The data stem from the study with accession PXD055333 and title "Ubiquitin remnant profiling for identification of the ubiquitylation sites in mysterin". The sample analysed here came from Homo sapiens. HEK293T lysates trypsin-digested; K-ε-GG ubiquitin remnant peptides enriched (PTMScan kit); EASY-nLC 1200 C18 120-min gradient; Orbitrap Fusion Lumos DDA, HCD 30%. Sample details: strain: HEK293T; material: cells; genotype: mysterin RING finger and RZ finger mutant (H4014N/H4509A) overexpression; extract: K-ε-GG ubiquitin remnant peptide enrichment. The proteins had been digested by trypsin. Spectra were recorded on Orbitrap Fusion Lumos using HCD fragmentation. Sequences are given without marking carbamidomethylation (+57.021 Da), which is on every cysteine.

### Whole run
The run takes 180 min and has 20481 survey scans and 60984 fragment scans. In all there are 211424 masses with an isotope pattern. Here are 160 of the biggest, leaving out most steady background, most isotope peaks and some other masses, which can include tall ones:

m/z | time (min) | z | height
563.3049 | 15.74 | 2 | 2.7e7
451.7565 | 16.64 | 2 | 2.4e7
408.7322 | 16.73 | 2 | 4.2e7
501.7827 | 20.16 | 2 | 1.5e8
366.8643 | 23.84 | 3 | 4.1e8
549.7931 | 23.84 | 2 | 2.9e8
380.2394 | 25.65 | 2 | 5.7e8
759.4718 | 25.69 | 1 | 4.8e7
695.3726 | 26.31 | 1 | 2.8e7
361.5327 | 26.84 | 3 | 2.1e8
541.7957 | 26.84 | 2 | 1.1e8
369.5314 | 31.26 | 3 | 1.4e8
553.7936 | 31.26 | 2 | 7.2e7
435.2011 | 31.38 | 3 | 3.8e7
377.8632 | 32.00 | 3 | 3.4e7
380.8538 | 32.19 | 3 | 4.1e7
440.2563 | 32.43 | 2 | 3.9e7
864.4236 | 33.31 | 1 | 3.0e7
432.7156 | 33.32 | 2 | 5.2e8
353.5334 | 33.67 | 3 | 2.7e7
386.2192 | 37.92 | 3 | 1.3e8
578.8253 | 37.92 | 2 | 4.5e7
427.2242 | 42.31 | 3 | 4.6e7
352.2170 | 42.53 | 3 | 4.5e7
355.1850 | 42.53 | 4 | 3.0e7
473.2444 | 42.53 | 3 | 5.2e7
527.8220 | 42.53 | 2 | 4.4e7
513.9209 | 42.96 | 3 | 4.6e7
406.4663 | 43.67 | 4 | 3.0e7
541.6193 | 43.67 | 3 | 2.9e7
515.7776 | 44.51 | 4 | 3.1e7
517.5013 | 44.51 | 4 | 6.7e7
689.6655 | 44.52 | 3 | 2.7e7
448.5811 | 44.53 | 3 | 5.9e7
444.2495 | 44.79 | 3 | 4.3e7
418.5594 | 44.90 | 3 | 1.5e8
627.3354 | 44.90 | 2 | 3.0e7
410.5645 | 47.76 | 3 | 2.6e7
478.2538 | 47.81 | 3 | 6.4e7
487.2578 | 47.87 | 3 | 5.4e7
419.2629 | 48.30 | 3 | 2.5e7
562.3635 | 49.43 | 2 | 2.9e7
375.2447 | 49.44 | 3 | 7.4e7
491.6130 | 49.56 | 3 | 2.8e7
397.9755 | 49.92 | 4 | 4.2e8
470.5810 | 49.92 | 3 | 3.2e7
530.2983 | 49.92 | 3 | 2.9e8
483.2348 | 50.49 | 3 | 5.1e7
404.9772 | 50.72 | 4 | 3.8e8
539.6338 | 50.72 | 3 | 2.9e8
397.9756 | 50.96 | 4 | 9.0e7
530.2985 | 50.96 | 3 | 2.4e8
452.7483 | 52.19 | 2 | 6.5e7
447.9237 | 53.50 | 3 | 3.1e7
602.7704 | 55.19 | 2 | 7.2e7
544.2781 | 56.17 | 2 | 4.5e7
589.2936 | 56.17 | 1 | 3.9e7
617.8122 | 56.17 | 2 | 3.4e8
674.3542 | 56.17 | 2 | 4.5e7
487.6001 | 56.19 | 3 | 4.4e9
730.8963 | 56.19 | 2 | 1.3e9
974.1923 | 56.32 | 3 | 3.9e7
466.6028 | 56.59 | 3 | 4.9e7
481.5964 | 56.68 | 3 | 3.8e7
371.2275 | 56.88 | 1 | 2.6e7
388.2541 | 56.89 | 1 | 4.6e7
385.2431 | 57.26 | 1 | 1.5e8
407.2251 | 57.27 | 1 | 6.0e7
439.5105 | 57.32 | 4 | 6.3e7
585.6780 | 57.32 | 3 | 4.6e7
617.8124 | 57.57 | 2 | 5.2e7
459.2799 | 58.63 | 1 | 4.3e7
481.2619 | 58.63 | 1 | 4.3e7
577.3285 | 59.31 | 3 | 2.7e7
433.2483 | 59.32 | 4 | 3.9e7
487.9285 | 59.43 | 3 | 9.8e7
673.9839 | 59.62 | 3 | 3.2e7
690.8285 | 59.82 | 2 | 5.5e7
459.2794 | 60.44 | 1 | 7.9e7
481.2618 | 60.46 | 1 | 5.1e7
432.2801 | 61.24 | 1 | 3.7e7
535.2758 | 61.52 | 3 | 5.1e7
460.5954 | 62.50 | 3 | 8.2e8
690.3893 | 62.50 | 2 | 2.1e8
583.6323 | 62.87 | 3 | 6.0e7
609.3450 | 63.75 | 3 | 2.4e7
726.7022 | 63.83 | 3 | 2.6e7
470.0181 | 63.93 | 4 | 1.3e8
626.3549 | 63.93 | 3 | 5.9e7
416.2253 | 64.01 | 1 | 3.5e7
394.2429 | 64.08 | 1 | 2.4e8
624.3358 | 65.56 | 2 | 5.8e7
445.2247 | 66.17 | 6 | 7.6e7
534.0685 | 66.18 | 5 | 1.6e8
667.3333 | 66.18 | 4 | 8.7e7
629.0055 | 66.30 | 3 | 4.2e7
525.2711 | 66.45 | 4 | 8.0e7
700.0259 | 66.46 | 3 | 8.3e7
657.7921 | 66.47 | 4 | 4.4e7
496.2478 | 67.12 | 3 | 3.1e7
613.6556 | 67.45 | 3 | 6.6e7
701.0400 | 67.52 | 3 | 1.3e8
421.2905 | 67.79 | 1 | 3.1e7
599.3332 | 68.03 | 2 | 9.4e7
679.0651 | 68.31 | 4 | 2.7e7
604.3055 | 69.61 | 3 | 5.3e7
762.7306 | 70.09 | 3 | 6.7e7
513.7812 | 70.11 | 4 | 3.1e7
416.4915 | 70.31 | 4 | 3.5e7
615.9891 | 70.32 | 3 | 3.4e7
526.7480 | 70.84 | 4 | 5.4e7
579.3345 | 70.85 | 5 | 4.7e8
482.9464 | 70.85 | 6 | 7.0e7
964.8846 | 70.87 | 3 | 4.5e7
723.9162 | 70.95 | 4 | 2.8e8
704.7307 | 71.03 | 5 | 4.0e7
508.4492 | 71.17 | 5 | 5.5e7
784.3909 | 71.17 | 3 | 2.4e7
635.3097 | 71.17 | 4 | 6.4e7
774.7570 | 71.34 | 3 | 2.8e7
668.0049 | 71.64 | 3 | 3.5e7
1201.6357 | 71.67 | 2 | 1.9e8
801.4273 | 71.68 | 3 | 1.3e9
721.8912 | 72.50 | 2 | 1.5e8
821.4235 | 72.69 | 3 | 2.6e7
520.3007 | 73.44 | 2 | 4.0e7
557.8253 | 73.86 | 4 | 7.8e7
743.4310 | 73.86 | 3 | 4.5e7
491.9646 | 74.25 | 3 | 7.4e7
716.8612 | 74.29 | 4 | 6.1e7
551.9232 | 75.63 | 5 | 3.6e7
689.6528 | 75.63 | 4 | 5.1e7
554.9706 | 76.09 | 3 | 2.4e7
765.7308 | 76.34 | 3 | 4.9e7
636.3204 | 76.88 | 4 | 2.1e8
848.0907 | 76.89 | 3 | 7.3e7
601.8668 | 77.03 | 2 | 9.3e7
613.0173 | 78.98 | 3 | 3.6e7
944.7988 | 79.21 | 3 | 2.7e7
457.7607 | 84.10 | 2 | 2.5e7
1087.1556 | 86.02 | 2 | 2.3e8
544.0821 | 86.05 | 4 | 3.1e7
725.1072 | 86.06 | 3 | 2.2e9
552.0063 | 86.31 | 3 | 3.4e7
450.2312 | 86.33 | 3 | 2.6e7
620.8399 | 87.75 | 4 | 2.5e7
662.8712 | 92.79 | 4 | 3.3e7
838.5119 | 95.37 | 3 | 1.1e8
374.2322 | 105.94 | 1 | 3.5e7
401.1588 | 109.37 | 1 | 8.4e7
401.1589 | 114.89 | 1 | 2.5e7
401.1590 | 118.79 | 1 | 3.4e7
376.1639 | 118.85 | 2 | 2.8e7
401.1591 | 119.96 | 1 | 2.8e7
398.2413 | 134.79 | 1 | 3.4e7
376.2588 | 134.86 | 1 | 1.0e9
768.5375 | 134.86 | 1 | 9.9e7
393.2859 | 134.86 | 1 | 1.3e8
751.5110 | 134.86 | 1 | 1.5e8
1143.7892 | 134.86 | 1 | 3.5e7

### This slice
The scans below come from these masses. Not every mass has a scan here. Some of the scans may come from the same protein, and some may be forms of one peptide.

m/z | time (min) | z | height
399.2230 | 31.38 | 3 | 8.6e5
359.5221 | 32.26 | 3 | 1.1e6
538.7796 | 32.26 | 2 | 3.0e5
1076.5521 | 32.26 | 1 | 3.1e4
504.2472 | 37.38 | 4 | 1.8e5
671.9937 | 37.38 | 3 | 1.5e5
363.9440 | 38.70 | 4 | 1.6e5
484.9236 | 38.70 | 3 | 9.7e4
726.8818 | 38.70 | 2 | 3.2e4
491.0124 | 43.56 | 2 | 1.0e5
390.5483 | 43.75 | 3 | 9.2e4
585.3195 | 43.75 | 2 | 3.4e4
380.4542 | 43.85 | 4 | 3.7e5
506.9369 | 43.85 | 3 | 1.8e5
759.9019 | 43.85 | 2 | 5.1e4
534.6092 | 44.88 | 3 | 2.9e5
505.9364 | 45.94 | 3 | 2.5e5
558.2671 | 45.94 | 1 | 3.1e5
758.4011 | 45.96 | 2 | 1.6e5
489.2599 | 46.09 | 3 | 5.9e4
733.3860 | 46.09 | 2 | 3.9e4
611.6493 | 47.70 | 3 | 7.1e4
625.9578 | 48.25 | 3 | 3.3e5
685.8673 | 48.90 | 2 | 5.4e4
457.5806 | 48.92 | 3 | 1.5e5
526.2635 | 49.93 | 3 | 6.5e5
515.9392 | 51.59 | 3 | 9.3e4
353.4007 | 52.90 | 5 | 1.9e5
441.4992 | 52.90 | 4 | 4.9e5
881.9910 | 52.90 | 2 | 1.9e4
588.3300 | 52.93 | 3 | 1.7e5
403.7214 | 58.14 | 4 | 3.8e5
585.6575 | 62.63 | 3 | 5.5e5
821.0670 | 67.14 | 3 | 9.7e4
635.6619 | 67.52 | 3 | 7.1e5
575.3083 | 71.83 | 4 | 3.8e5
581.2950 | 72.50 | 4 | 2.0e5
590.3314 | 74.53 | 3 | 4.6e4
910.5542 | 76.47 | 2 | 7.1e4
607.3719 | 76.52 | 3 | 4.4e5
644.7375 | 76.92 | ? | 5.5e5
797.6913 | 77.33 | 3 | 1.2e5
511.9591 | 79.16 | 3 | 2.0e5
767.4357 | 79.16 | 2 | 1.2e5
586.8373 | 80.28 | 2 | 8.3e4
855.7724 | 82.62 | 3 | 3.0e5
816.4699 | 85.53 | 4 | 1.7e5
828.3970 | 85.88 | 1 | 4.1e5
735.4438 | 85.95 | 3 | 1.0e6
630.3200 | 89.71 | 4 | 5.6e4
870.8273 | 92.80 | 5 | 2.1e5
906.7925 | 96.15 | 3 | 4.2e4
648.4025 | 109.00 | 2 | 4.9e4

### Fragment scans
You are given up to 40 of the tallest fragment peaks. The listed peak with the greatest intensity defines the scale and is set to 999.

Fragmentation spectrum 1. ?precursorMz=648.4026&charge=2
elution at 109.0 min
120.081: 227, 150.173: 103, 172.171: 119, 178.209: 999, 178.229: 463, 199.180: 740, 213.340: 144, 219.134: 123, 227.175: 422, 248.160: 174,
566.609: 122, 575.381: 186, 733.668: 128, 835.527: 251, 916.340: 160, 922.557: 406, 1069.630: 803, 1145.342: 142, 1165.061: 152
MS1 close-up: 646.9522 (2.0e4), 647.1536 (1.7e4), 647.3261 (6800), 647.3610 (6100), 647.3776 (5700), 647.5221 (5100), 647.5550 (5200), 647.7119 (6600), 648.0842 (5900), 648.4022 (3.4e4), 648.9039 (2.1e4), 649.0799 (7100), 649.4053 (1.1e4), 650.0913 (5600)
Annotation: y2 +TK (248.160); y5 +TLI (575.381); y7 +FL (835.527); y8 +S (922.557); y9 +F (1069.630); b2 +LL (227.175); a2 (199.180); immonium F (120.081)
Putative peptide: LLFSFLTLITK
Probability: 0.99
Competing matches: -
Source protein: Small subunit processome component 20 homolog (UTP20, O75691)

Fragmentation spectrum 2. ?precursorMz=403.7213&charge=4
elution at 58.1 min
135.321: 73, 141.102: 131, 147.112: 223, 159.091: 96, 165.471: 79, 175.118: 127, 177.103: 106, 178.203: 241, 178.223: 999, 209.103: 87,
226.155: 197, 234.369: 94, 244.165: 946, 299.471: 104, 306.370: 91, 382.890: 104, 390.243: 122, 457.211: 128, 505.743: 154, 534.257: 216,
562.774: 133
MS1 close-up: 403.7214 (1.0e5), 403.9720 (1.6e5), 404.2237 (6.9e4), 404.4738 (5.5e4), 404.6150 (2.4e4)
Annotation: nothing assigned
Putative peptide: not identified

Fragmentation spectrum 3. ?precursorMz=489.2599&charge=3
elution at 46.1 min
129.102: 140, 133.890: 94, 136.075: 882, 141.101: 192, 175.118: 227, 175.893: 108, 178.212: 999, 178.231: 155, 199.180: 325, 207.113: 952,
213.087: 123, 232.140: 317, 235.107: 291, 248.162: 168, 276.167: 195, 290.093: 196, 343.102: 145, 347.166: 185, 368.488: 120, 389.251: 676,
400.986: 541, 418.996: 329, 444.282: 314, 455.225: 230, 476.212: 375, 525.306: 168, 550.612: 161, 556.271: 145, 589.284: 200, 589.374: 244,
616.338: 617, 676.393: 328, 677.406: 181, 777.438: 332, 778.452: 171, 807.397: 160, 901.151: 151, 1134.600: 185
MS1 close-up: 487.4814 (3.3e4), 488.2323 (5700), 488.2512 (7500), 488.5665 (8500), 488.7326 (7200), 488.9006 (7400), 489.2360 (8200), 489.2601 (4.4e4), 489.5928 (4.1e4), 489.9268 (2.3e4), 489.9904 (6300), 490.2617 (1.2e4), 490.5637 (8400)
Annotation: y1 +R (175.118); y2 +T (276.167); y3 +L (389.251); y5 +TV (589.374); y6 +S (676.393); y7 +T (777.438); y9 +DK(+114.04) (1134.600); y10^2 +P (616.338); b2 +YA (235.107); a2 (207.113); int(PD) (213.087); int(PDK(+114.04)) (455.225); int(PDK(+114.04)T) (556.271); immonium Y (136.075)
Putative peptide: YAPDK(+114.04)TSTVLTR
Probability: 0.99
Competing matches: -
Source protein: PDZ and LIM domain protein 7 (PDLIM7, Q9NR12)

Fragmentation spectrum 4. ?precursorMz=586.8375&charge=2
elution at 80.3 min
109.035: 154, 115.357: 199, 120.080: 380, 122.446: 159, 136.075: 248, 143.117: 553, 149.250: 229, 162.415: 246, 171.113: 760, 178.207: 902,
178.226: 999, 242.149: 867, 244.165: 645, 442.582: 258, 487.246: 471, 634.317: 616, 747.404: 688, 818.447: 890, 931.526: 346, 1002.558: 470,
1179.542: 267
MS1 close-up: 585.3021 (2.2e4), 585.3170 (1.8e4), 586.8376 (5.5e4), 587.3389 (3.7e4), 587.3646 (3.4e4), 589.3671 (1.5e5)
Annotation: y2 +PK (244.165); y5 +GGE (487.246); y6 +F (634.317); y7 +L (747.404); y8 +A (818.447); y9 +L (931.526); y10 +A (1002.558); b2 +GL (171.113); b3 +A (242.149); a2 (143.117); immonium F (120.080)
Putative peptide: GLALALFGGEPK
Probability: 0.99
Competing matches: -
Source protein: DNA replication licensing factor MCM2 (MCM2, P49736)

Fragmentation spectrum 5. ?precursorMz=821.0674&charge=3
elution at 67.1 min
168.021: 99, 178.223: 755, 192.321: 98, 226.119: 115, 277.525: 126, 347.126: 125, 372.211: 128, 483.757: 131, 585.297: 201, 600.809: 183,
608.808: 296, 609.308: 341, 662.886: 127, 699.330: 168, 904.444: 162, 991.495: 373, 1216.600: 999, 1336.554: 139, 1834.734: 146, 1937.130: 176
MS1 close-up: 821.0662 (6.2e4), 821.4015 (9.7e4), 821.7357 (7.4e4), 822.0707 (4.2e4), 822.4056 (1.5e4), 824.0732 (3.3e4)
Annotation: y8 (904.444); y9 +S (991.495); y11 +PQ (1216.600); y11^2 (608.808); b5 (585.297); b6 +N (699.330); b9-18^2 (483.757); int(PQ) (226.119); y11^2 isotope (609.308)
Putative peptide: DK(+114.04)GGINLTATCPQSELDAETVK
Probability: 0.60
Competing matches: something else - 0.40
Source protein: Developmentally-regulated GTP-binding protein 1 (DRG1, Q9Y295), if the peptide is right

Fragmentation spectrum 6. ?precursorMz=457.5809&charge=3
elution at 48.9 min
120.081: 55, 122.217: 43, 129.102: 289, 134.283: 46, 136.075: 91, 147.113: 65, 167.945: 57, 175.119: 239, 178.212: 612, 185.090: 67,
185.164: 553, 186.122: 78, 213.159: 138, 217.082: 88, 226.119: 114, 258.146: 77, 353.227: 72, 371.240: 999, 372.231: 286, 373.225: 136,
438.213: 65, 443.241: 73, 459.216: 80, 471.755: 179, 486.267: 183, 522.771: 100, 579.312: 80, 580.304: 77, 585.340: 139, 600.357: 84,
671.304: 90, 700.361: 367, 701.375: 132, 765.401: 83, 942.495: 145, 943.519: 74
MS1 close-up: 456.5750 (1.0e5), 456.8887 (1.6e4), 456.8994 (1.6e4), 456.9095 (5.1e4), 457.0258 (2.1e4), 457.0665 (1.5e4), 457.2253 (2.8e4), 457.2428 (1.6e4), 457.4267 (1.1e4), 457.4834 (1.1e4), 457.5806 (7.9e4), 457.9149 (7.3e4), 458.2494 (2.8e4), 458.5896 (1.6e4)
Annotation: y1 +R (175.119); y3 +PV (371.240); y3^2 (186.122); y4 +D (486.267); y5 +V (585.340); y6 +D (700.361); y7 +K(+114.04) (942.495); y7^2 (471.755); b2 +VL (213.159); b7^2 (443.241); y3-18 (353.227); a2 (185.164); int(SE) (217.082); int(SEK(+114.04)) (459.216)
Putative peptide: VLSEK(+114.04)DVDPVR
Probability: 0.99
Competing matches: -
Source protein: DNA-directed RNA polymerase II subunit RPB1 (POLR2A, P24928)

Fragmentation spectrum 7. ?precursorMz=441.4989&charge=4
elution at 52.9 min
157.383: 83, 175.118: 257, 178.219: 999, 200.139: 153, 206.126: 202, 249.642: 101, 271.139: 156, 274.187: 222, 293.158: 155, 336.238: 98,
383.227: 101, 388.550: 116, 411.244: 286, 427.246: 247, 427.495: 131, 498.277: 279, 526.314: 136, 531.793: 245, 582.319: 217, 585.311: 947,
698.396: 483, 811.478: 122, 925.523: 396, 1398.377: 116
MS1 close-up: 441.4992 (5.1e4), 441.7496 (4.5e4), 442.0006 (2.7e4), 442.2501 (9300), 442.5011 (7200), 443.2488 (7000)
Annotation: y1 +R (175.118); y2 +V (274.187); y3 +H (411.244); y3^2 (206.126); y4 +S (498.277); y4^2 (249.642); y5 +S (585.311); y5^2 (293.158); y6 +L (698.396); y7 +L (811.478); y8 +N (925.523); y9^2 +H (531.793); y10^2 +T (582.319); y10^3 (388.550)
Putative peptide: MK(+114.04)LLTHNLLSSHVR
Probability: 0.99
Competing matches: -
Source protein: Multifunctional methyltransferase subunit TRM112-like protein (TRMT112, Q9UI30)

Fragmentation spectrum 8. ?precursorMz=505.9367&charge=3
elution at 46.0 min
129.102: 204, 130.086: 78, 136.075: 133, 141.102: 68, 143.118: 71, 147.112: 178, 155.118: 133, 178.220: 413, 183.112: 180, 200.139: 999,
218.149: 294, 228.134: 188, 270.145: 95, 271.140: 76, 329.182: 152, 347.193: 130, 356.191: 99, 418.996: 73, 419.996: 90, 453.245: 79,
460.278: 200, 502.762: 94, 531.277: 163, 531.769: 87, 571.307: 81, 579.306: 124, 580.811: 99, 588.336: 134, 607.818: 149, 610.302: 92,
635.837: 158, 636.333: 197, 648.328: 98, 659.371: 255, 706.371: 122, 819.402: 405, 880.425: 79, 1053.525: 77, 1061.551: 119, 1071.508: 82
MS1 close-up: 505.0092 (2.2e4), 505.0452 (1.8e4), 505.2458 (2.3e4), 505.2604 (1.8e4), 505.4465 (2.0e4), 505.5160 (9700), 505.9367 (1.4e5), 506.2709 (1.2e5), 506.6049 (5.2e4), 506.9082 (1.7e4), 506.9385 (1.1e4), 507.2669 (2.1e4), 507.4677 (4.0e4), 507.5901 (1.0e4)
Annotation: y1 +K (147.112); y2 +A (218.149); y3 +E (347.193); y4 +I (460.278); y5 +Q (588.336); y6 +A (659.371); y7 +C (819.402); y8 +K(+114.04) (1061.551); y8^2 (531.277); y9^2 +V (580.811); b2 +NL (228.134); b3 +Q (356.191); y1-18 (129.102); y1-17 (130.086); y3-18 (329.182); y5-17 (571.307); y10-18^2 (635.837); y10-17^2 (636.333); a2 (200.139)
Putative peptide: NLQVK(+114.04)CAQIEAK
Probability: 0.99
Competing matches: -
Source protein: Nucleosome assembly protein 1-like 1 (NAP1L1, P55209)

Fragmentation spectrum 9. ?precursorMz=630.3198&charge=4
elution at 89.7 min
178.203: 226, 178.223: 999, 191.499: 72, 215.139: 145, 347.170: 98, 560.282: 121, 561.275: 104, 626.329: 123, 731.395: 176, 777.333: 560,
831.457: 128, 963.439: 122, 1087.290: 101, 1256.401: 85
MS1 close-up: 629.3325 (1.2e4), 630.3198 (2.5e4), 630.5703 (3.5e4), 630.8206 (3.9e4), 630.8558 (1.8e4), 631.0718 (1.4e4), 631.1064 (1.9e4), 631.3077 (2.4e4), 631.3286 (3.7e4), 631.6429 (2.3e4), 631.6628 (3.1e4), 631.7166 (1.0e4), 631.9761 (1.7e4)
Annotation: y3 +DGR (347.170); y5 +NV (560.282); y7 +GC (777.333); y9 +SV (963.439); a2 (215.139)
Putative peptide: ELSGTIK(+114.04)EILGTAQSVGCNVDGR
Probability: 0.60
Competing matches: something else - 0.40
Source protein: Large ribosomal subunit protein uL11 (RPL12, P30050), if the peptide is right

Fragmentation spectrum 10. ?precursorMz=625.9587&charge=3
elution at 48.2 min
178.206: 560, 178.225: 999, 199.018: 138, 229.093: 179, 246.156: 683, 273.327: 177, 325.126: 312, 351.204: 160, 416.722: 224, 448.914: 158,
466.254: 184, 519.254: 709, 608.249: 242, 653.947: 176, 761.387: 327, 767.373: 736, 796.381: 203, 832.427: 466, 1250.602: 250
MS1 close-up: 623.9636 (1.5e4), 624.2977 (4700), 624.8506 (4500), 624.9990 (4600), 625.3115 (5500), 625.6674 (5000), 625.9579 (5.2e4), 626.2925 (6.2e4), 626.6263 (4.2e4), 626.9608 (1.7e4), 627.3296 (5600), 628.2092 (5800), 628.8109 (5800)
Annotation: y2 +AR (246.156); y5 +TGD (519.254); y6 +K(+114.04) (761.387); y7 +A (832.427); y7^2 (416.722); y8^2 +V (466.254); y11 +GFD (1250.602); y14^2 +PGE (767.373); b4 (229.093); b6-18 (325.126); b9-18 (608.249)
Putative peptide: GGGGGGPGEGFDVAK(+114.04)TGDAR
Probability: 0.90
Competing matches: -
Source protein: Developmentally-regulated GTP-binding protein 1 (DRG1, Q9Y295)

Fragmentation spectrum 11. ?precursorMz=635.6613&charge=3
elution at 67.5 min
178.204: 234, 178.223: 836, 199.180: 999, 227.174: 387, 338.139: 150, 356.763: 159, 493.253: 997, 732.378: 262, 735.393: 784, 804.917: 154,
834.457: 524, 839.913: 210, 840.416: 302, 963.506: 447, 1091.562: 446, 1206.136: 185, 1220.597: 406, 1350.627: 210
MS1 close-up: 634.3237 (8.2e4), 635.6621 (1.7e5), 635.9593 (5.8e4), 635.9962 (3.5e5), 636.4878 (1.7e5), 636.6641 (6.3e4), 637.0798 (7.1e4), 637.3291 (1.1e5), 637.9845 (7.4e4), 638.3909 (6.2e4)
Annotation: y4 (493.253); y5 +K(+114.04) (735.393); y6 +V (834.457); y7 +E (963.506); y8 +Q (1091.562); y9 +E (1220.597); y13^2 (839.913); b2 +LL (227.174); a2 (199.180); y13^2 isotope (840.416)
Putative peptide: LLESLEEQEVK(+114.04)GFNR
Probability: 0.99
Competing matches: -
Source protein: Ankyrin repeat domain-containing protein 46 (ANKRD46, Q86W74)

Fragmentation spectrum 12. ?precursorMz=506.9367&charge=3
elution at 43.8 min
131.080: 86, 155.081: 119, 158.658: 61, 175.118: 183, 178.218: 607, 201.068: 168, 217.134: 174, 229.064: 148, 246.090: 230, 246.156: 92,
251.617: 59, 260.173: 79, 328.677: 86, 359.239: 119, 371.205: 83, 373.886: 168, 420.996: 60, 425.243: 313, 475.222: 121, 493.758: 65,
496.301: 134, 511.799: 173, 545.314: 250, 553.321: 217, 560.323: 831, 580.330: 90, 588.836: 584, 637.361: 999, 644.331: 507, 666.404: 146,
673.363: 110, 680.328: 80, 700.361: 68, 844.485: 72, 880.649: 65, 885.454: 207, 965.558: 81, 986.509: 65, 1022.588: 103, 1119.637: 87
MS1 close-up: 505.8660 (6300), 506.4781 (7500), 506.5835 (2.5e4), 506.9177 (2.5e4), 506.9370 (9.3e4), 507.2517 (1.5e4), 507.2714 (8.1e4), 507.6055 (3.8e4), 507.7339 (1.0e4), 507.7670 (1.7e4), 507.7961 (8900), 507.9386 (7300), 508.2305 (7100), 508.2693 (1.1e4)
Annotation: y1 +R (175.118); y3 +AL (359.239); y4 +H (496.301); y5 +G (553.321); y6 +L (666.404); y8 +GK(+114.04) (965.558); y9 +G (1022.588); y9^2 (511.799); y10 +P (1119.637); y10^2 (560.323); y11^2 +G (588.836); y12^2 +P (637.361); y12^3 (425.243); b2 +MN (246.090); y11-17^2 (580.330); b2-17 (229.064); int(PG) (155.081)
Putative peptide: MNPGPGGK(+114.04)LGHALR
Probability: 0.99
Competing matches: -
Source protein: Reduced folate transporter (SLC19A1, P41440)

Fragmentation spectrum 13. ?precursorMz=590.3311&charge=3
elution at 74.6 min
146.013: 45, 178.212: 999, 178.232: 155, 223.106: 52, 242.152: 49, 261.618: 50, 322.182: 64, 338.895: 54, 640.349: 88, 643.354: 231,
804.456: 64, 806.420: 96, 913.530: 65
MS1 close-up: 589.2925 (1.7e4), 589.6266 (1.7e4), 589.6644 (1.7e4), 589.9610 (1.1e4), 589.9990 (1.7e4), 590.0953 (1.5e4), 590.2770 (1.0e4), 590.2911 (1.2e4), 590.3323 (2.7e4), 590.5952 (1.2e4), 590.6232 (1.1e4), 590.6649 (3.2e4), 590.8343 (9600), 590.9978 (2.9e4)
Annotation: y4 (643.354); y4^2 (322.182); y5 +Y (806.420); b6 (640.349)
Putative peptide: CPVVLAPLLYPEK(+114.04)R
Probability: 0.60
Competing matches: something else - 0.40
Source protein: CCR4-NOT transcription complex subunit 1 (CNOT1, A5YKK6), if the peptide is right

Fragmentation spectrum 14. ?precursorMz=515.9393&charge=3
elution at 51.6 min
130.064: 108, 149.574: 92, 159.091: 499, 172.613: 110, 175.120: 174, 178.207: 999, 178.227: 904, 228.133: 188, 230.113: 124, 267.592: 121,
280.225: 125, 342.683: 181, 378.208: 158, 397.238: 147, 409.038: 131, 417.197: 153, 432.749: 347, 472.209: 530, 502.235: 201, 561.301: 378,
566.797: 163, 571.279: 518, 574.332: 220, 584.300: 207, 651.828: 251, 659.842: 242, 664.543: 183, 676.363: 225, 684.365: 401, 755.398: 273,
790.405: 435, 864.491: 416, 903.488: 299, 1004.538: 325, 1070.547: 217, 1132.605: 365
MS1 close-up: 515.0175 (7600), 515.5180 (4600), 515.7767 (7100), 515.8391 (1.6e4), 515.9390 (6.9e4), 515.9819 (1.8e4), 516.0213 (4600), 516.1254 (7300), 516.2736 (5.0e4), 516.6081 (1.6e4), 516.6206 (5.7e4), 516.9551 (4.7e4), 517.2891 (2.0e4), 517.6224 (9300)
Annotation: y5 (676.363); y6 +N (790.405); y7 +L (903.488); y8 +T (1004.538); y10 +GA (1132.605); y10^2 (566.797); y11^2 +W (659.842); b3 +GAV (228.133); y4-17 (417.197); int(GAT) (230.113); immonium W (159.091)
Putative peptide: GAVWGATLNK(+114.04)DATK
Probability: 0.65
Competing matches: GAVWGATLNKDATK(+114.04) - 0.25
The fragments leave the site open.
Source protein: Serine-threonine kinase receptor-associated protein (STRAP, Q9Y3F4)
Another precursor seems to contribute: KLHVSVEALVCHR, charge 3, m/z 516.62; its peaks: y1 (175.120); y3 (472.209); y4 (571.279); y5 (684.365); y6 (755.398); b8 (864.491); y9 (1070.547)

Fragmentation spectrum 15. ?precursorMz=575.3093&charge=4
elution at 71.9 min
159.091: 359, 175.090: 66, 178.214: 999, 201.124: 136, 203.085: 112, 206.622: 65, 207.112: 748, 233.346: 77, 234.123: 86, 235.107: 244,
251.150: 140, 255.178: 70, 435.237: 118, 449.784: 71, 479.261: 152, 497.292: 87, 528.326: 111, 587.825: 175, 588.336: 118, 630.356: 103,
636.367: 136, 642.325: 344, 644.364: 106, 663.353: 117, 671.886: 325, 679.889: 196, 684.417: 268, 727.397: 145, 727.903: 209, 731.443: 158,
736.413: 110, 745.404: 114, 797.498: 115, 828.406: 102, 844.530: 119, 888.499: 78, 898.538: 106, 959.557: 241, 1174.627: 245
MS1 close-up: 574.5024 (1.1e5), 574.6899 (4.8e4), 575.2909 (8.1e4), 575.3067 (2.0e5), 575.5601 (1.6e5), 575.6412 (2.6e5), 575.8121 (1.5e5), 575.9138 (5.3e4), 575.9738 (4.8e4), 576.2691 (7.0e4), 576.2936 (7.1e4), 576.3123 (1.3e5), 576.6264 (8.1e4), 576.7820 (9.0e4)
Annotation: y4 (528.326); y6 +GV (684.417); y7 +L (797.498); y10^2 +MK(+114.04)T (636.367); y11^2 +A (671.886); b2 +LH (251.150); b4 +DL (479.261); b5 +Y (642.325); b6 +W (828.406); y12-17^2 (727.397); immonium W (159.091); y12-17^2 isotope (727.903)
Putative peptide: LHDLYWQAMK(+114.04)TLGVQRPK
Probability: 0.99
Competing matches: -
Source protein: Myb-binding protein 1A (MYBBP1A, Q9BQG0)

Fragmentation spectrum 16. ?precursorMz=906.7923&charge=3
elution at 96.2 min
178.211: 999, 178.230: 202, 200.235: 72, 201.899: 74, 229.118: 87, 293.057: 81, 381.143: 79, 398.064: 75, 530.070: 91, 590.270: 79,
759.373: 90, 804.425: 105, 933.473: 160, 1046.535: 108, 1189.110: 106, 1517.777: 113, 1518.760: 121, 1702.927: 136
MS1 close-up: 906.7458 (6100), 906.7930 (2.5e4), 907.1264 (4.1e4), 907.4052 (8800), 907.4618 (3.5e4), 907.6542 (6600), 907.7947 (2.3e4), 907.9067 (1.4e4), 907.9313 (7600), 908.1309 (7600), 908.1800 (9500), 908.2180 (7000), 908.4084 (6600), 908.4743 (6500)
Annotation: y7 (804.425); y8 +E (933.473); y9 +I (1046.535); y12 +DNK(+114.04) (1517.777); y12^2 (759.373); b2 +LD (229.118)
Putative peptide: LDNSSSGASVVAIDNK(+114.04)IEQAMDLVK
Probability: 0.60
Competing matches: something else - 0.40
Source protein: Isoform 2 of TSC22 domain family protein 1 (TSC22D1, Q15714-2), if the peptide is right

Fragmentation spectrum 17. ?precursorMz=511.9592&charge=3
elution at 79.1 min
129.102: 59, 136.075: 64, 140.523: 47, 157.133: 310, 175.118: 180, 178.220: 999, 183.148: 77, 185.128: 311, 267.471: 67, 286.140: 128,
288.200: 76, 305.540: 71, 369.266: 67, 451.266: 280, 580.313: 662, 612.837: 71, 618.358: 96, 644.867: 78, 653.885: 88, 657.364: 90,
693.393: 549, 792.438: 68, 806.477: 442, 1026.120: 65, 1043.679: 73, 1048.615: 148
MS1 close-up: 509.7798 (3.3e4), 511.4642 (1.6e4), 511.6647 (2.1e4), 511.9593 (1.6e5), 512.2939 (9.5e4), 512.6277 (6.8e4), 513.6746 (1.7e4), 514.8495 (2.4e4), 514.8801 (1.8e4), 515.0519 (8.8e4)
Annotation: y1 +R (175.118); y2 +L (288.200); y3 +Y (451.266); y4 +E (580.313); y5 +L (693.393); y6 +L (806.477); y7 +K(+114.04) (1048.615); b2 +LA (185.128); a2 (157.133); immonium Y (136.075)
Putative peptide: LAATEK(+114.04)LLEYLR
Probability: 0.99
Competing matches: -
Source protein: Myb-binding protein 1A (MYBBP1A, Q9BQG0)

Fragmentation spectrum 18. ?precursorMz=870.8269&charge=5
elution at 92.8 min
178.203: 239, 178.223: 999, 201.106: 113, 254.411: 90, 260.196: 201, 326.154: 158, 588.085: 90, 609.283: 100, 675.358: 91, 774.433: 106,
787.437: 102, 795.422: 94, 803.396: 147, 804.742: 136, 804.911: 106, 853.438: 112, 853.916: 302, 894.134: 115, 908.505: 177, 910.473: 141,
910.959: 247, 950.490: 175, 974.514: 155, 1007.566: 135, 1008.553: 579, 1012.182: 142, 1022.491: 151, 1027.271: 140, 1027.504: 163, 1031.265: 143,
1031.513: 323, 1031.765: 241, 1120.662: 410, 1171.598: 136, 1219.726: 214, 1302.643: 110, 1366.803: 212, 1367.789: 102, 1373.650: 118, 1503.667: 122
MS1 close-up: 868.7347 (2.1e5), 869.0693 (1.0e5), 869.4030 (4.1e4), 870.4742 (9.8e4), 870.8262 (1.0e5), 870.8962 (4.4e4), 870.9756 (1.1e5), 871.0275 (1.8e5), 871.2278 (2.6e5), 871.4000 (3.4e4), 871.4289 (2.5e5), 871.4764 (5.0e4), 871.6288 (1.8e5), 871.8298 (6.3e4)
Annotation: y2 +LK (260.196); y6 (675.358); y7 +V (774.433); y9 +PH (1008.553); y10 +Y (1171.598); y11 +M (1302.643); y14^2 +TMA (803.396); y15^2 +T (853.916); y16^2 +L (910.473); y17^2 +K(+114.04) (1031.513); y26^3 (1012.182); b3 +MPP (326.154); a2 (201.106)
Putative peptide: MPPPQAFTCNTADAPSKDIFVK(+114.04)LTTMAMYPHVTQADLK
Probability: 0.55
Competing matches: MPPPQAFTCNTADAPSK(+114.04)DIFVKLTTMAMYPHVTQADLK - 0.35
The fragments leave the site open.
Source protein: Mitochondrial Rho GTPase 1 (RHOT1, Q8IXI2)
Another precursor seems to contribute: GMGGAFVLVLYDEIKK, charge 2, m/z 870.47; its peaks: y6 (795.422); y7 (908.505); y9 (1120.662); y10 (1219.726); y11 (1366.803)

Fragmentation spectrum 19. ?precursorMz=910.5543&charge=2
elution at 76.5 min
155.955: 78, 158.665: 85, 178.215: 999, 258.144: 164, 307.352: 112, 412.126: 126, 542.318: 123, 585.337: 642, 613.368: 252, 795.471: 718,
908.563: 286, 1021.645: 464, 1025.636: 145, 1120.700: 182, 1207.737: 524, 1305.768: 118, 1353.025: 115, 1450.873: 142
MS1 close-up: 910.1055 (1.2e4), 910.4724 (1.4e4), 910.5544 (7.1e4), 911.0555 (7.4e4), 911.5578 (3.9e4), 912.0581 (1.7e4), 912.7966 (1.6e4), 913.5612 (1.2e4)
Annotation: y5 (585.337); y7 +PL (795.471); y8 +L (908.563); y9 +I (1021.645); y10 +V (1120.700); y11 +S (1207.737); b3 +GVT (258.144); b5 +IK(+114.04) (613.368); b9 (1025.636)
Putative peptide: GVTIK(+114.04)SVILPLPQNVK
Probability: 0.90
Competing matches: -
Source protein: Translation initiation factor eIF2 assembly protein (CDC123, O75794)

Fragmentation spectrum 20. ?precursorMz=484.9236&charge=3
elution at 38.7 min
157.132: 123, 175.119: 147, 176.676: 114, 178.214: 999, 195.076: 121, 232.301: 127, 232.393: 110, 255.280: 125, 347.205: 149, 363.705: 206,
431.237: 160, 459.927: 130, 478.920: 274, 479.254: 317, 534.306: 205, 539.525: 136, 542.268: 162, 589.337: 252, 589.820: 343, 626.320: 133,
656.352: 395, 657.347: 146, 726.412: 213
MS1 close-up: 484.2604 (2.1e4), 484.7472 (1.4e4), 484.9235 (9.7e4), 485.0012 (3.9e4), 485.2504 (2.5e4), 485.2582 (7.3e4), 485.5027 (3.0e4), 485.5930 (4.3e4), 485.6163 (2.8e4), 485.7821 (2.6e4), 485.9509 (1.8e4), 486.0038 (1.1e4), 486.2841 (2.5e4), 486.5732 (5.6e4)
Annotation: y1 +R (175.119); y3 +TA (347.205); y4 +K(+114.04) (589.337); y5 +H (726.412); y5^2 (363.705); y8^2 +DLL (534.306); y9-17^2 (589.820); parent-18^3 (478.920); parent-17^3 (479.254)
Putative peptide: QEQDLLHK(+114.04)TAR
Probability: 0.99
Competing matches: -
Source protein: Myb-binding protein 1A (MYBBP1A, Q9BQG0)

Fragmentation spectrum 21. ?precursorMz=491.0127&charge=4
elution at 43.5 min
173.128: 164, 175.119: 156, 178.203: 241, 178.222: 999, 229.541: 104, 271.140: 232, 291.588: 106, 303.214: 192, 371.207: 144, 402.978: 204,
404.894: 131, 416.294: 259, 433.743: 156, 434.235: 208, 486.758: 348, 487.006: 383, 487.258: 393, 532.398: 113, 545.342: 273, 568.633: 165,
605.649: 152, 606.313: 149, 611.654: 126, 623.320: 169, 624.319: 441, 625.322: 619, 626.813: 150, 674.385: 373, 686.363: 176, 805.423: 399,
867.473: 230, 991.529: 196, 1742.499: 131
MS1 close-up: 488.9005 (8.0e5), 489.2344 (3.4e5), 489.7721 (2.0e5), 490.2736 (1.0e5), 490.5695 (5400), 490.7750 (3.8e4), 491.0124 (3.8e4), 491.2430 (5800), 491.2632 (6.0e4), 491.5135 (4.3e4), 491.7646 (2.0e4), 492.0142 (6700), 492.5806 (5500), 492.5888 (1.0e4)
Annotation: y1 +R (175.119); y2 +K (303.214); y3 +L (416.294); y4 +E (545.342); y5 +E (674.385); y6 +M (805.423); y8 +SV (991.529); y8-18^2 (487.258); parent-17^4 (486.758); parent-17^4 isotope (487.006)
Putative peptide: K(+114.04)EAYVHKSVMEELKR
Probability: 0.70
Competing matches: KEAYVHK(+114.04)SVMEELKR - 0.25
The fragments leave the site open.
Source protein: Protein mago nashi homolog 2 (MAGOHB, Q96A72) (or a close relative)

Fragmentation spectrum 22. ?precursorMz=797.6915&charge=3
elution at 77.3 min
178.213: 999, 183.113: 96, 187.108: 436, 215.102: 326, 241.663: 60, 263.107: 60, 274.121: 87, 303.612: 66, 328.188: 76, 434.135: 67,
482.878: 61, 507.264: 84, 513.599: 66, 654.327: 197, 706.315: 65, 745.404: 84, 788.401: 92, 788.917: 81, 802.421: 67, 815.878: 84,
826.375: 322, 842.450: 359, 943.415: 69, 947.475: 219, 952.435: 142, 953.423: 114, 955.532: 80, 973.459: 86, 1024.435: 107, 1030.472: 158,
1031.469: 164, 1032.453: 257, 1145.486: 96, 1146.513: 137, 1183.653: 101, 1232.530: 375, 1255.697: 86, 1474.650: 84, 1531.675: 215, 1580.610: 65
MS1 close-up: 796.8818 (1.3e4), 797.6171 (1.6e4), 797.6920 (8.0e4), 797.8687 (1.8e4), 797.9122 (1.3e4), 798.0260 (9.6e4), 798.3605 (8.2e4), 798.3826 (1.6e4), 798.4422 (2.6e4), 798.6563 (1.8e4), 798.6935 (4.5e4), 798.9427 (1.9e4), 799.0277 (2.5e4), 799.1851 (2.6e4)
Annotation: y4 (507.264); y5 +F (654.327); y7 +GD (826.375); y8 +F (973.459); y9 +G (1030.472); y10 +D (1145.486); y11 +S (1232.530); y12 +K(+114.04) (1474.650); y13 +G (1531.675); y14^2 +V (815.878); y17^2 +GTD (952.435); y18^2 +C (1032.453); b2 +DV (215.102); b3 +L (328.188); y17-18^2 (943.415); a2 (187.108); int(LC) (274.121); int(CGTD) (434.135); y9 isotope (1031.469)
Putative peptide: DVLCGTDVGK(+114.04)SDGFGDFSCLK
Probability: 0.99
Competing matches: -
Source protein: Transcriptional repressor NF-X1 (NFX1, Q12986)

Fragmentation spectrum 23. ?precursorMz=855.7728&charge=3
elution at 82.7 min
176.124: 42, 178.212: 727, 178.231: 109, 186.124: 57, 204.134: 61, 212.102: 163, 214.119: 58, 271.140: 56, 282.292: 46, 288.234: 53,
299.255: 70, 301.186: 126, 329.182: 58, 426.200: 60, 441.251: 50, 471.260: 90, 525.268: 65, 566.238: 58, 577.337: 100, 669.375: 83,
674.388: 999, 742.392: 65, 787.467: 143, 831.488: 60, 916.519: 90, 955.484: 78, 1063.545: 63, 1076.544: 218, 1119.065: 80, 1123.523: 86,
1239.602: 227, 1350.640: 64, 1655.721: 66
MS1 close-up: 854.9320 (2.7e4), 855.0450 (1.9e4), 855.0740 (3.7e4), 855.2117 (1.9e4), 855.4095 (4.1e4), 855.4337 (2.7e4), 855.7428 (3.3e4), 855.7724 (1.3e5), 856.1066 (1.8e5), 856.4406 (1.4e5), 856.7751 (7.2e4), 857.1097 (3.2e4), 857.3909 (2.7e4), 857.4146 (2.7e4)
Annotation: y2 +GK (204.134); y5 +PYL (577.337); y6 +P (674.388); y7 +L (787.467); y8 +E (916.519); y9 +C (1076.544); y10 +Y (1239.602); y15^2 (955.484); y18^2 +NVN (1119.065); b4 (329.182); y2-18 (186.124); b3-18 (212.102); b5-17 (426.200); b6-17 (525.268); a4 (301.186); int(VN) (214.119); int(GVN) (271.140); int(DLK(+114.04)) (471.260); int(K(+114.04)YC) (566.238)
Putative peptide: ATGVNVNISDLK(+114.04)YCELPPYLGK
Probability: 0.90
Competing matches: -
Source protein: Lysophospholipase D GDPD1 (GDPD1, Q8N9F7)

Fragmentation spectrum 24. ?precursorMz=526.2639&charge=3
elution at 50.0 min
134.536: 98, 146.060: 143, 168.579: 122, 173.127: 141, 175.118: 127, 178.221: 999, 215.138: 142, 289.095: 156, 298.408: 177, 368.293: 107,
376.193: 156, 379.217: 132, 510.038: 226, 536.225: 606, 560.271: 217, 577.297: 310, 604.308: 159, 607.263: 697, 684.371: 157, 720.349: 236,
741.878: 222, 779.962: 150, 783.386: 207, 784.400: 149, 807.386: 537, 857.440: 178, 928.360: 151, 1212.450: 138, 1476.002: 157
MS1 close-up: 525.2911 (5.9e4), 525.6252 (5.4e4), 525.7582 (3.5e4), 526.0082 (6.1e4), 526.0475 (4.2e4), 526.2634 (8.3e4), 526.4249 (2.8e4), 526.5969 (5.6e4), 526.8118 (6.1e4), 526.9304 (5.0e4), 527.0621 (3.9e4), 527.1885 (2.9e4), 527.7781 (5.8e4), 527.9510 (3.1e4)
Annotation: y1 +R (175.118); y4 +SGG (376.193); y5 +C (536.225); y6 +A (607.263); y7 +L (720.349); y8 +S (807.386); b4 (560.271); b7 +PLS (857.440)
Putative peptide: TK(+114.04)DTPLSLACSGGR
Probability: 0.99
Competing matches: -
Source protein: Ankyrin repeat and KH domain-containing protein 1 (ANKHD1, Q8IWZ3) (or a close relative)

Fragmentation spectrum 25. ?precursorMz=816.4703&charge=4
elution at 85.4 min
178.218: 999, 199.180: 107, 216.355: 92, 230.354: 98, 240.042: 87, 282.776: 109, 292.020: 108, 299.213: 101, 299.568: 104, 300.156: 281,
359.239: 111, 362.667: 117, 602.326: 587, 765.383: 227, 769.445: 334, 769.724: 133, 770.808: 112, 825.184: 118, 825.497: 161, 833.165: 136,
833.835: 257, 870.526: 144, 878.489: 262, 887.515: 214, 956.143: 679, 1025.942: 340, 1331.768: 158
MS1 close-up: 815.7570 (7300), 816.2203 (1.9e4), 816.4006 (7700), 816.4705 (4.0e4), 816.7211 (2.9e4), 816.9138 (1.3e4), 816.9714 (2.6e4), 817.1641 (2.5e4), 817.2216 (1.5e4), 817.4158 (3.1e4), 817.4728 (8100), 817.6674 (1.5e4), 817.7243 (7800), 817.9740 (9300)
Annotation: nothing assigned
Putative peptide: unassigned

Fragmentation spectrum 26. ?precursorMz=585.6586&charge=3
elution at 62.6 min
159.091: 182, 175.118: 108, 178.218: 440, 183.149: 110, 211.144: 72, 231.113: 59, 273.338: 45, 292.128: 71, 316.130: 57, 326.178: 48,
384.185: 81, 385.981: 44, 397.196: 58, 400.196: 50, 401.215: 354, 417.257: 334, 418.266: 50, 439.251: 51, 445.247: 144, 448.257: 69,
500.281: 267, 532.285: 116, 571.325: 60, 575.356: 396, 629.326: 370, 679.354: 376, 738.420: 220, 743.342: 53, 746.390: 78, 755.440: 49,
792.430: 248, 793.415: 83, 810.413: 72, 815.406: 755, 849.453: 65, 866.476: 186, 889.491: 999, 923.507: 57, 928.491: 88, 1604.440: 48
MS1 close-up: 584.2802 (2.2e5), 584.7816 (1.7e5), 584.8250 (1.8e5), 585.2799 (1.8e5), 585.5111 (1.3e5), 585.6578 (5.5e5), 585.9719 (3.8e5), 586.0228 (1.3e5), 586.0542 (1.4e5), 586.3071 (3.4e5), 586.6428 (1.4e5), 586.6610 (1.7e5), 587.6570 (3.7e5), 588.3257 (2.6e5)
Annotation: y1 +R (175.118); y2 +K(+114.04) (417.257); y3 +D (532.285); y4 +F (679.354); y5 +L (792.430); y6 +P (889.491); y6^2 (445.247); b5 (575.356); b6 +Y (738.420); b7 +Q (866.476); b7-17 (849.453); int(PL-28) (183.149); int(PL) (211.144); int(YQ) (292.128)
Putative peptide: KYAVLYQPLFDK(+114.04)R
Probability: 0.99
Competing matches: -
Source protein: Nucleosome assembly protein 1-like 1 (NAP1L1, P55209)

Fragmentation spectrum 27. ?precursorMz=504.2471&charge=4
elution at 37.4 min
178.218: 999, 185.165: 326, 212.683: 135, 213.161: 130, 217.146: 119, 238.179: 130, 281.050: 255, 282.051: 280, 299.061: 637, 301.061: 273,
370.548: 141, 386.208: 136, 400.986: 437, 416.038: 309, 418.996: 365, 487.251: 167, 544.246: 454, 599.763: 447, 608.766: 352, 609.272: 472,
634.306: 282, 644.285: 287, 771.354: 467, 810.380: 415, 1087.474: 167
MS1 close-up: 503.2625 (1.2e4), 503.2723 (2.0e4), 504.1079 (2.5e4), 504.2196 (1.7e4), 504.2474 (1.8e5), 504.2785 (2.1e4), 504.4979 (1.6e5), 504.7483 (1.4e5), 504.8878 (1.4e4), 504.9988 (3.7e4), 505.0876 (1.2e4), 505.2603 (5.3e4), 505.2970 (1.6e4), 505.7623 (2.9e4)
Annotation: y5 (634.306); y6 +H (771.354); y9 +GCV (1087.474); y9^2 (544.246); y10^2 +E (608.766); y11^2 +A (644.285); b2 +VL (213.161); y3-18 (386.208); y4-18 (487.251); y10-18^2 (599.763); a2 (185.165); y10^2 isotope (609.272)
Putative peptide: VLK(+114.04)GNTAEGCVHETQEK
Probability: 0.90
Competing matches: -
Source protein: Myb-binding protein 1A (MYBBP1A, Q9BQG0)

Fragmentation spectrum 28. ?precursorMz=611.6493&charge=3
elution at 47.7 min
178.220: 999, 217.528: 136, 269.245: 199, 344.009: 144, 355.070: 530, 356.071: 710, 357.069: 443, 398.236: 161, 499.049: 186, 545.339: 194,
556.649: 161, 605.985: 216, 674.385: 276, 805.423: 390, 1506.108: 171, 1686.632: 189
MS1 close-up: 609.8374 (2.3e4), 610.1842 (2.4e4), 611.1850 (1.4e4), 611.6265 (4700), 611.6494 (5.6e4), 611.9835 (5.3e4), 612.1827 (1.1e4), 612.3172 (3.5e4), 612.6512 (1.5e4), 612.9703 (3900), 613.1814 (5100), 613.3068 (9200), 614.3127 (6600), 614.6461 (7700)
Annotation: y4 (545.339); y5 +E (674.385); y6 +M (805.423); parent-17^3 (605.985)
Putative peptide: EAYVHK(+114.04)SVMEELKR
Probability: 0.60
Competing matches: something else - 0.40
Source protein: Protein mago nashi homolog 2 (MAGOHB, Q96A72) (or a close relative), if the peptide is right

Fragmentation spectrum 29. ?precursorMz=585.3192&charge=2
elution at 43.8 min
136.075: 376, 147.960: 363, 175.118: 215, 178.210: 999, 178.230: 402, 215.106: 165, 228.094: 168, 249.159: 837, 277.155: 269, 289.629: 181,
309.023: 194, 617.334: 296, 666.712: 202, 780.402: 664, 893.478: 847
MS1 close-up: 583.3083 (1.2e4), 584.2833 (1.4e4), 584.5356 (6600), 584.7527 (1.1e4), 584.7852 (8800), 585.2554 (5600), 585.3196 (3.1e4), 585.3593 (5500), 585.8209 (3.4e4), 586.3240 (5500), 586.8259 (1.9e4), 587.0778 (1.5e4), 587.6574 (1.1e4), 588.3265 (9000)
Annotation: y1 +R (175.118); y4 +AK(+114.04)E (617.334); y5 +Y (780.402); y6 +I (893.478); b2 +YI (277.155); a2 (249.159); immonium Y (136.075)
Putative peptide: YIIYAK(+114.04)ER
Probability: 0.99
Competing matches: -
Source protein: DNA replication licensing factor MCM2 (MCM2, P49736)

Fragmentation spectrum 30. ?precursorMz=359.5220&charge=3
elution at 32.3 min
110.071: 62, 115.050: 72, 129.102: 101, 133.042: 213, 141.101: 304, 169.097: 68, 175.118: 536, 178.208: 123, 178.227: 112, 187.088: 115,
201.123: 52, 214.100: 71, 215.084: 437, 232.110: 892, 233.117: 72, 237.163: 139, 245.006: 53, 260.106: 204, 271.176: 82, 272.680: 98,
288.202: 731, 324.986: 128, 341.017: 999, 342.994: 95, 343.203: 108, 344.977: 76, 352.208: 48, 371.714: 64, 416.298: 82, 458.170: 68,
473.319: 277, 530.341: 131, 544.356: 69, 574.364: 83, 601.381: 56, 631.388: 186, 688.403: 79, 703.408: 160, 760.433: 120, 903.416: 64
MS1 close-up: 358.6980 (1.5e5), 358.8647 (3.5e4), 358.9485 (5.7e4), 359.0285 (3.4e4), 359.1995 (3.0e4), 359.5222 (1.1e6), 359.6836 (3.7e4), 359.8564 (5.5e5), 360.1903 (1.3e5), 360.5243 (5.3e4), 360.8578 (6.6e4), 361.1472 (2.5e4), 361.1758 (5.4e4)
Annotation: y1 +R (175.118); y2 +I (288.202); y3 +K(+114.04) (530.341); y4 +A (601.381); y5 +S (688.403); b2 +CV (260.106); y2-17 (271.176); b4-18 (458.170); a1 (133.042); a2 (232.110)
Putative peptide: CVESAK(+114.04)IR
Probability: 0.99
Competing matches: -
Source protein: Gamma-aminobutyric acid receptor-associated protein-like 2 (GABARAPL2, P60520)

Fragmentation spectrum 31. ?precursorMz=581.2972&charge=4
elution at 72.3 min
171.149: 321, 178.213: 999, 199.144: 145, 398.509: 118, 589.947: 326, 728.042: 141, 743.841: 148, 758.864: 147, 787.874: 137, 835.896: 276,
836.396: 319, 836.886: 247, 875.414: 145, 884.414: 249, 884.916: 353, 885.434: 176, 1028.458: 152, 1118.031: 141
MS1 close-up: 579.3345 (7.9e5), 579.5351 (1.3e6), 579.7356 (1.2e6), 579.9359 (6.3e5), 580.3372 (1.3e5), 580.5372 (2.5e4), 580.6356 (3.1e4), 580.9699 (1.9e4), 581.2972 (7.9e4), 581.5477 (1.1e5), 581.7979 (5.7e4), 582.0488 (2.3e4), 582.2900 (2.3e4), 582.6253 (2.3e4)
Annotation: y11^2 (743.841); y13^2 +PS (835.896); y14^2 +P (884.414); y14^3 (589.947); b2 +VV (199.144); y14-18^2 (875.414); a2 (171.149); y13^2 isotope (836.396); y14^2 isotope (884.916)
Putative peptide: VVVSGLPPSGSWQDLK(+114.04)DHMR
Probability: 0.60
Competing matches: something else - 0.40
Source protein: Serine/arginine-rich splicing factor 1 (SRSF1, Q07955), if the peptide is right

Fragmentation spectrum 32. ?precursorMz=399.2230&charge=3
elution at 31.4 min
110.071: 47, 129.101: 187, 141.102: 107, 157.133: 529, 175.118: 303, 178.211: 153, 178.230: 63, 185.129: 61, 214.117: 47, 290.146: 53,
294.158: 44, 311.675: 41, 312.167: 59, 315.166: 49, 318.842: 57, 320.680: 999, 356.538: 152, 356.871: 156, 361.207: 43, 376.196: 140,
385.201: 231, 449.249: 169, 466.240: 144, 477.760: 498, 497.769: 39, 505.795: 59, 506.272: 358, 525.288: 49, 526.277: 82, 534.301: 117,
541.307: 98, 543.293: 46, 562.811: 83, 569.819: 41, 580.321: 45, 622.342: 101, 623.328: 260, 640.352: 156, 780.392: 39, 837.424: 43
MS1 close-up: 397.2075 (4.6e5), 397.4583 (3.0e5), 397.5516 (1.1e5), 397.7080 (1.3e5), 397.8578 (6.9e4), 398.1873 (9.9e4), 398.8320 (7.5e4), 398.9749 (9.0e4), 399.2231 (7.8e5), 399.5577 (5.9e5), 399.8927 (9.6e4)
Annotation: y1 +R (175.118); y2 +D (290.146); y4 +PR (543.293); y5 +P (640.352); y5^2 (320.680); y6^2 +E (385.201); y7^2 +K(+114.04) (506.272); y8^2 +L (562.811); b2 +AL (185.129); y4-18 (525.288); y4-17 (526.277); y5-18 (622.342); y5-17 (623.328); y5-18^2 (311.675); y5-17^2 (312.167); y6-18^2 (376.196); a2 (157.133); int(PPRD) (466.240)
Putative peptide: ALK(+114.04)EPPRDR
Probability: 0.99
Competing matches: -
Source protein: Large ribosomal subunit protein uL11 (RPL12, P30050)

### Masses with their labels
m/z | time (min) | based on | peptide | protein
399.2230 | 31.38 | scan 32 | ALK(+114.04)EPPRDR | RPL12
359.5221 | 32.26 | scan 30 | CVESAK(+114.04)IR | GABARAPL2
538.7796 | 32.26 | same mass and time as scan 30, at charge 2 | CVESAK(+114.04)IR | GABARAPL2
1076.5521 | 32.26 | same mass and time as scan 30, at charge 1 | CVESAK(+114.04)IR | GABARAPL2
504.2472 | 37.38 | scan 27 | VLK(+114.04)GNTAEGCVHETQEK | MYBBP1A
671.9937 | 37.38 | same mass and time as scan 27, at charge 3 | VLK(+114.04)GNTAEGCVHETQEK | MYBBP1A
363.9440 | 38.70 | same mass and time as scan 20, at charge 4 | QEQDLLHK(+114.04)TAR | MYBBP1A
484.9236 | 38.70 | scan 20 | QEQDLLHK(+114.04)TAR | MYBBP1A
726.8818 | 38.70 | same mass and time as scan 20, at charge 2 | QEQDLLHK(+114.04)TAR | MYBBP1A
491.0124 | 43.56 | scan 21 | K(+114.04)EAYVHKSVMEELKR (site uncertain) | MAGOHB (or a close relative)
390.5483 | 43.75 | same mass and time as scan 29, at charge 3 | YIIYAK(+114.04)ER | MCM2
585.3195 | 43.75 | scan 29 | YIIYAK(+114.04)ER | MCM2
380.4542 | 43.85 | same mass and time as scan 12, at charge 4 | MNPGPGGK(+114.04)LGHALR | SLC19A1
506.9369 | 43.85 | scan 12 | MNPGPGGK(+114.04)LGHALR | SLC19A1
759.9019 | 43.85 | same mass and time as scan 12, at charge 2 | MNPGPGGK(+114.04)LGHALR | SLC19A1
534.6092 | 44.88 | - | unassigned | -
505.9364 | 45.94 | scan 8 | NLQVK(+114.04)CAQIEAK | NAP1L1
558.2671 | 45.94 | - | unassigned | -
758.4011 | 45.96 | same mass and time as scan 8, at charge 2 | NLQVK(+114.04)CAQIEAK | NAP1L1
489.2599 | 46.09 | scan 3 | YAPDK(+114.04)TSTVLTR | PDLIM7
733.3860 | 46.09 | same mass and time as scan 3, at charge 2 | YAPDK(+114.04)TSTVLTR | PDLIM7
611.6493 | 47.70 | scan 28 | EAYVHK(+114.04)SVMEELKR (uncertain) | MAGOHB (or a close relative), if the peptide is right
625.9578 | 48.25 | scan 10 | GGGGGGPGEGFDVAK(+114.04)TGDAR | DRG1
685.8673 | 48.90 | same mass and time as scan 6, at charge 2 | VLSEK(+114.04)DVDPVR | POLR2A
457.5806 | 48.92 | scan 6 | VLSEK(+114.04)DVDPVR | POLR2A
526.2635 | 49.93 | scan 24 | TK(+114.04)DTPLSLACSGGR | ANKHD1 (or a close relative)
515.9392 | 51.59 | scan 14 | GAVWGATLNK(+114.04)DATK (site uncertain) | STRAP
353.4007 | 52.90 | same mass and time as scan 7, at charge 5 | MK(+114.04)LLTHNLLSSHVR | TRMT112
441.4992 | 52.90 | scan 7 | MK(+114.04)LLTHNLLSSHVR | TRMT112
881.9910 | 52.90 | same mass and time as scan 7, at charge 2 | MK(+114.04)LLTHNLLSSHVR | TRMT112
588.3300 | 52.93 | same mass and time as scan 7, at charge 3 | MK(+114.04)LLTHNLLSSHVR | TRMT112
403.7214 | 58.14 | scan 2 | unassigned | -
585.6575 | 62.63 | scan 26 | KYAVLYQPLFDK(+114.04)R | NAP1L1
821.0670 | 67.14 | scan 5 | DK(+114.04)GGINLTATCPQSELDAETVK (uncertain) | DRG1, if the peptide is right
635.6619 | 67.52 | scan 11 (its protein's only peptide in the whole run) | LLESLEEQEVK(+114.04)GFNR | ANKRD46 (rests on one peptide)
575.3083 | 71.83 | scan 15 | LHDLYWQAMK(+114.04)TLGVQRPK | MYBBP1A
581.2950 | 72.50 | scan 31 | VVVSGLPPSGSWQDLK(+114.04)DHMR (uncertain) | SRSF1, if the peptide is right
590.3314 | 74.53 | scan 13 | CPVVLAPLLYPEK(+114.04)R (uncertain) | CNOT1, if the peptide is right
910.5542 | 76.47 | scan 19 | GVTIK(+114.04)SVILPLPQNVK | CDC123
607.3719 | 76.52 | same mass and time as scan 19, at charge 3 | GVTIK(+114.04)SVILPLPQNVK | CDC123
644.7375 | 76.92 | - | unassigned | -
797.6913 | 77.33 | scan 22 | DVLCGTDVGK(+114.04)SDGFGDFSCLK | NFX1
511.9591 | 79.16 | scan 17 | LAATEK(+114.04)LLEYLR | MYBBP1A
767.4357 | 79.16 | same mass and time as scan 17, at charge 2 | LAATEK(+114.04)LLEYLR | MYBBP1A
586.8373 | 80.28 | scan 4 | GLALALFGGEPK | MCM2
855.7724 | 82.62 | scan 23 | ATGVNVNISDLK(+114.04)YCELPPYLGK | GDPD1
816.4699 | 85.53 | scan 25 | unassigned | -
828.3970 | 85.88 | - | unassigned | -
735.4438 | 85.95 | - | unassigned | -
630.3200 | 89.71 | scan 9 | ELSGTIK(+114.04)EILGTAQSVGCNVDGR (uncertain) | RPL12, if the peptide is right
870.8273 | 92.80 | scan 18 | MPPPQAFTCNTADAPSKDIFVK(+114.04)LTTMAMYPHVTQADLK (site uncertain) | RHOT1
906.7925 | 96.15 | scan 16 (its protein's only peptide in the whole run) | LDNSSSGASVVAIDNK(+114.04)IEQAMDLVK (uncertain) | TSC22D1, if the peptide is right (rests on one peptide)
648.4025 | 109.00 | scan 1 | LLFSFLTLITK | UTP20

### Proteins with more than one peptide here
- Scans 4 and 29: 2 peptides of DNA replication licensing factor MCM2 (MCM2, P49736). These scans cover residues 494-505 and 723-730 of its 904 residues.
- Scans 8 and 26: 2 peptides of Nucleosome assembly protein 1-like 1 (NAP1L1, P55209). These scans cover residues 83-94 and 105-117 of its 391 residues.
- Scans 15, 17, 20 and 27: 4 peptides of Myb-binding protein 1A (MYBBP1A, Q9BQG0). These scans cover residues 51-62, 867-877, 933-949 and 1131-1148 of its 1328 residues.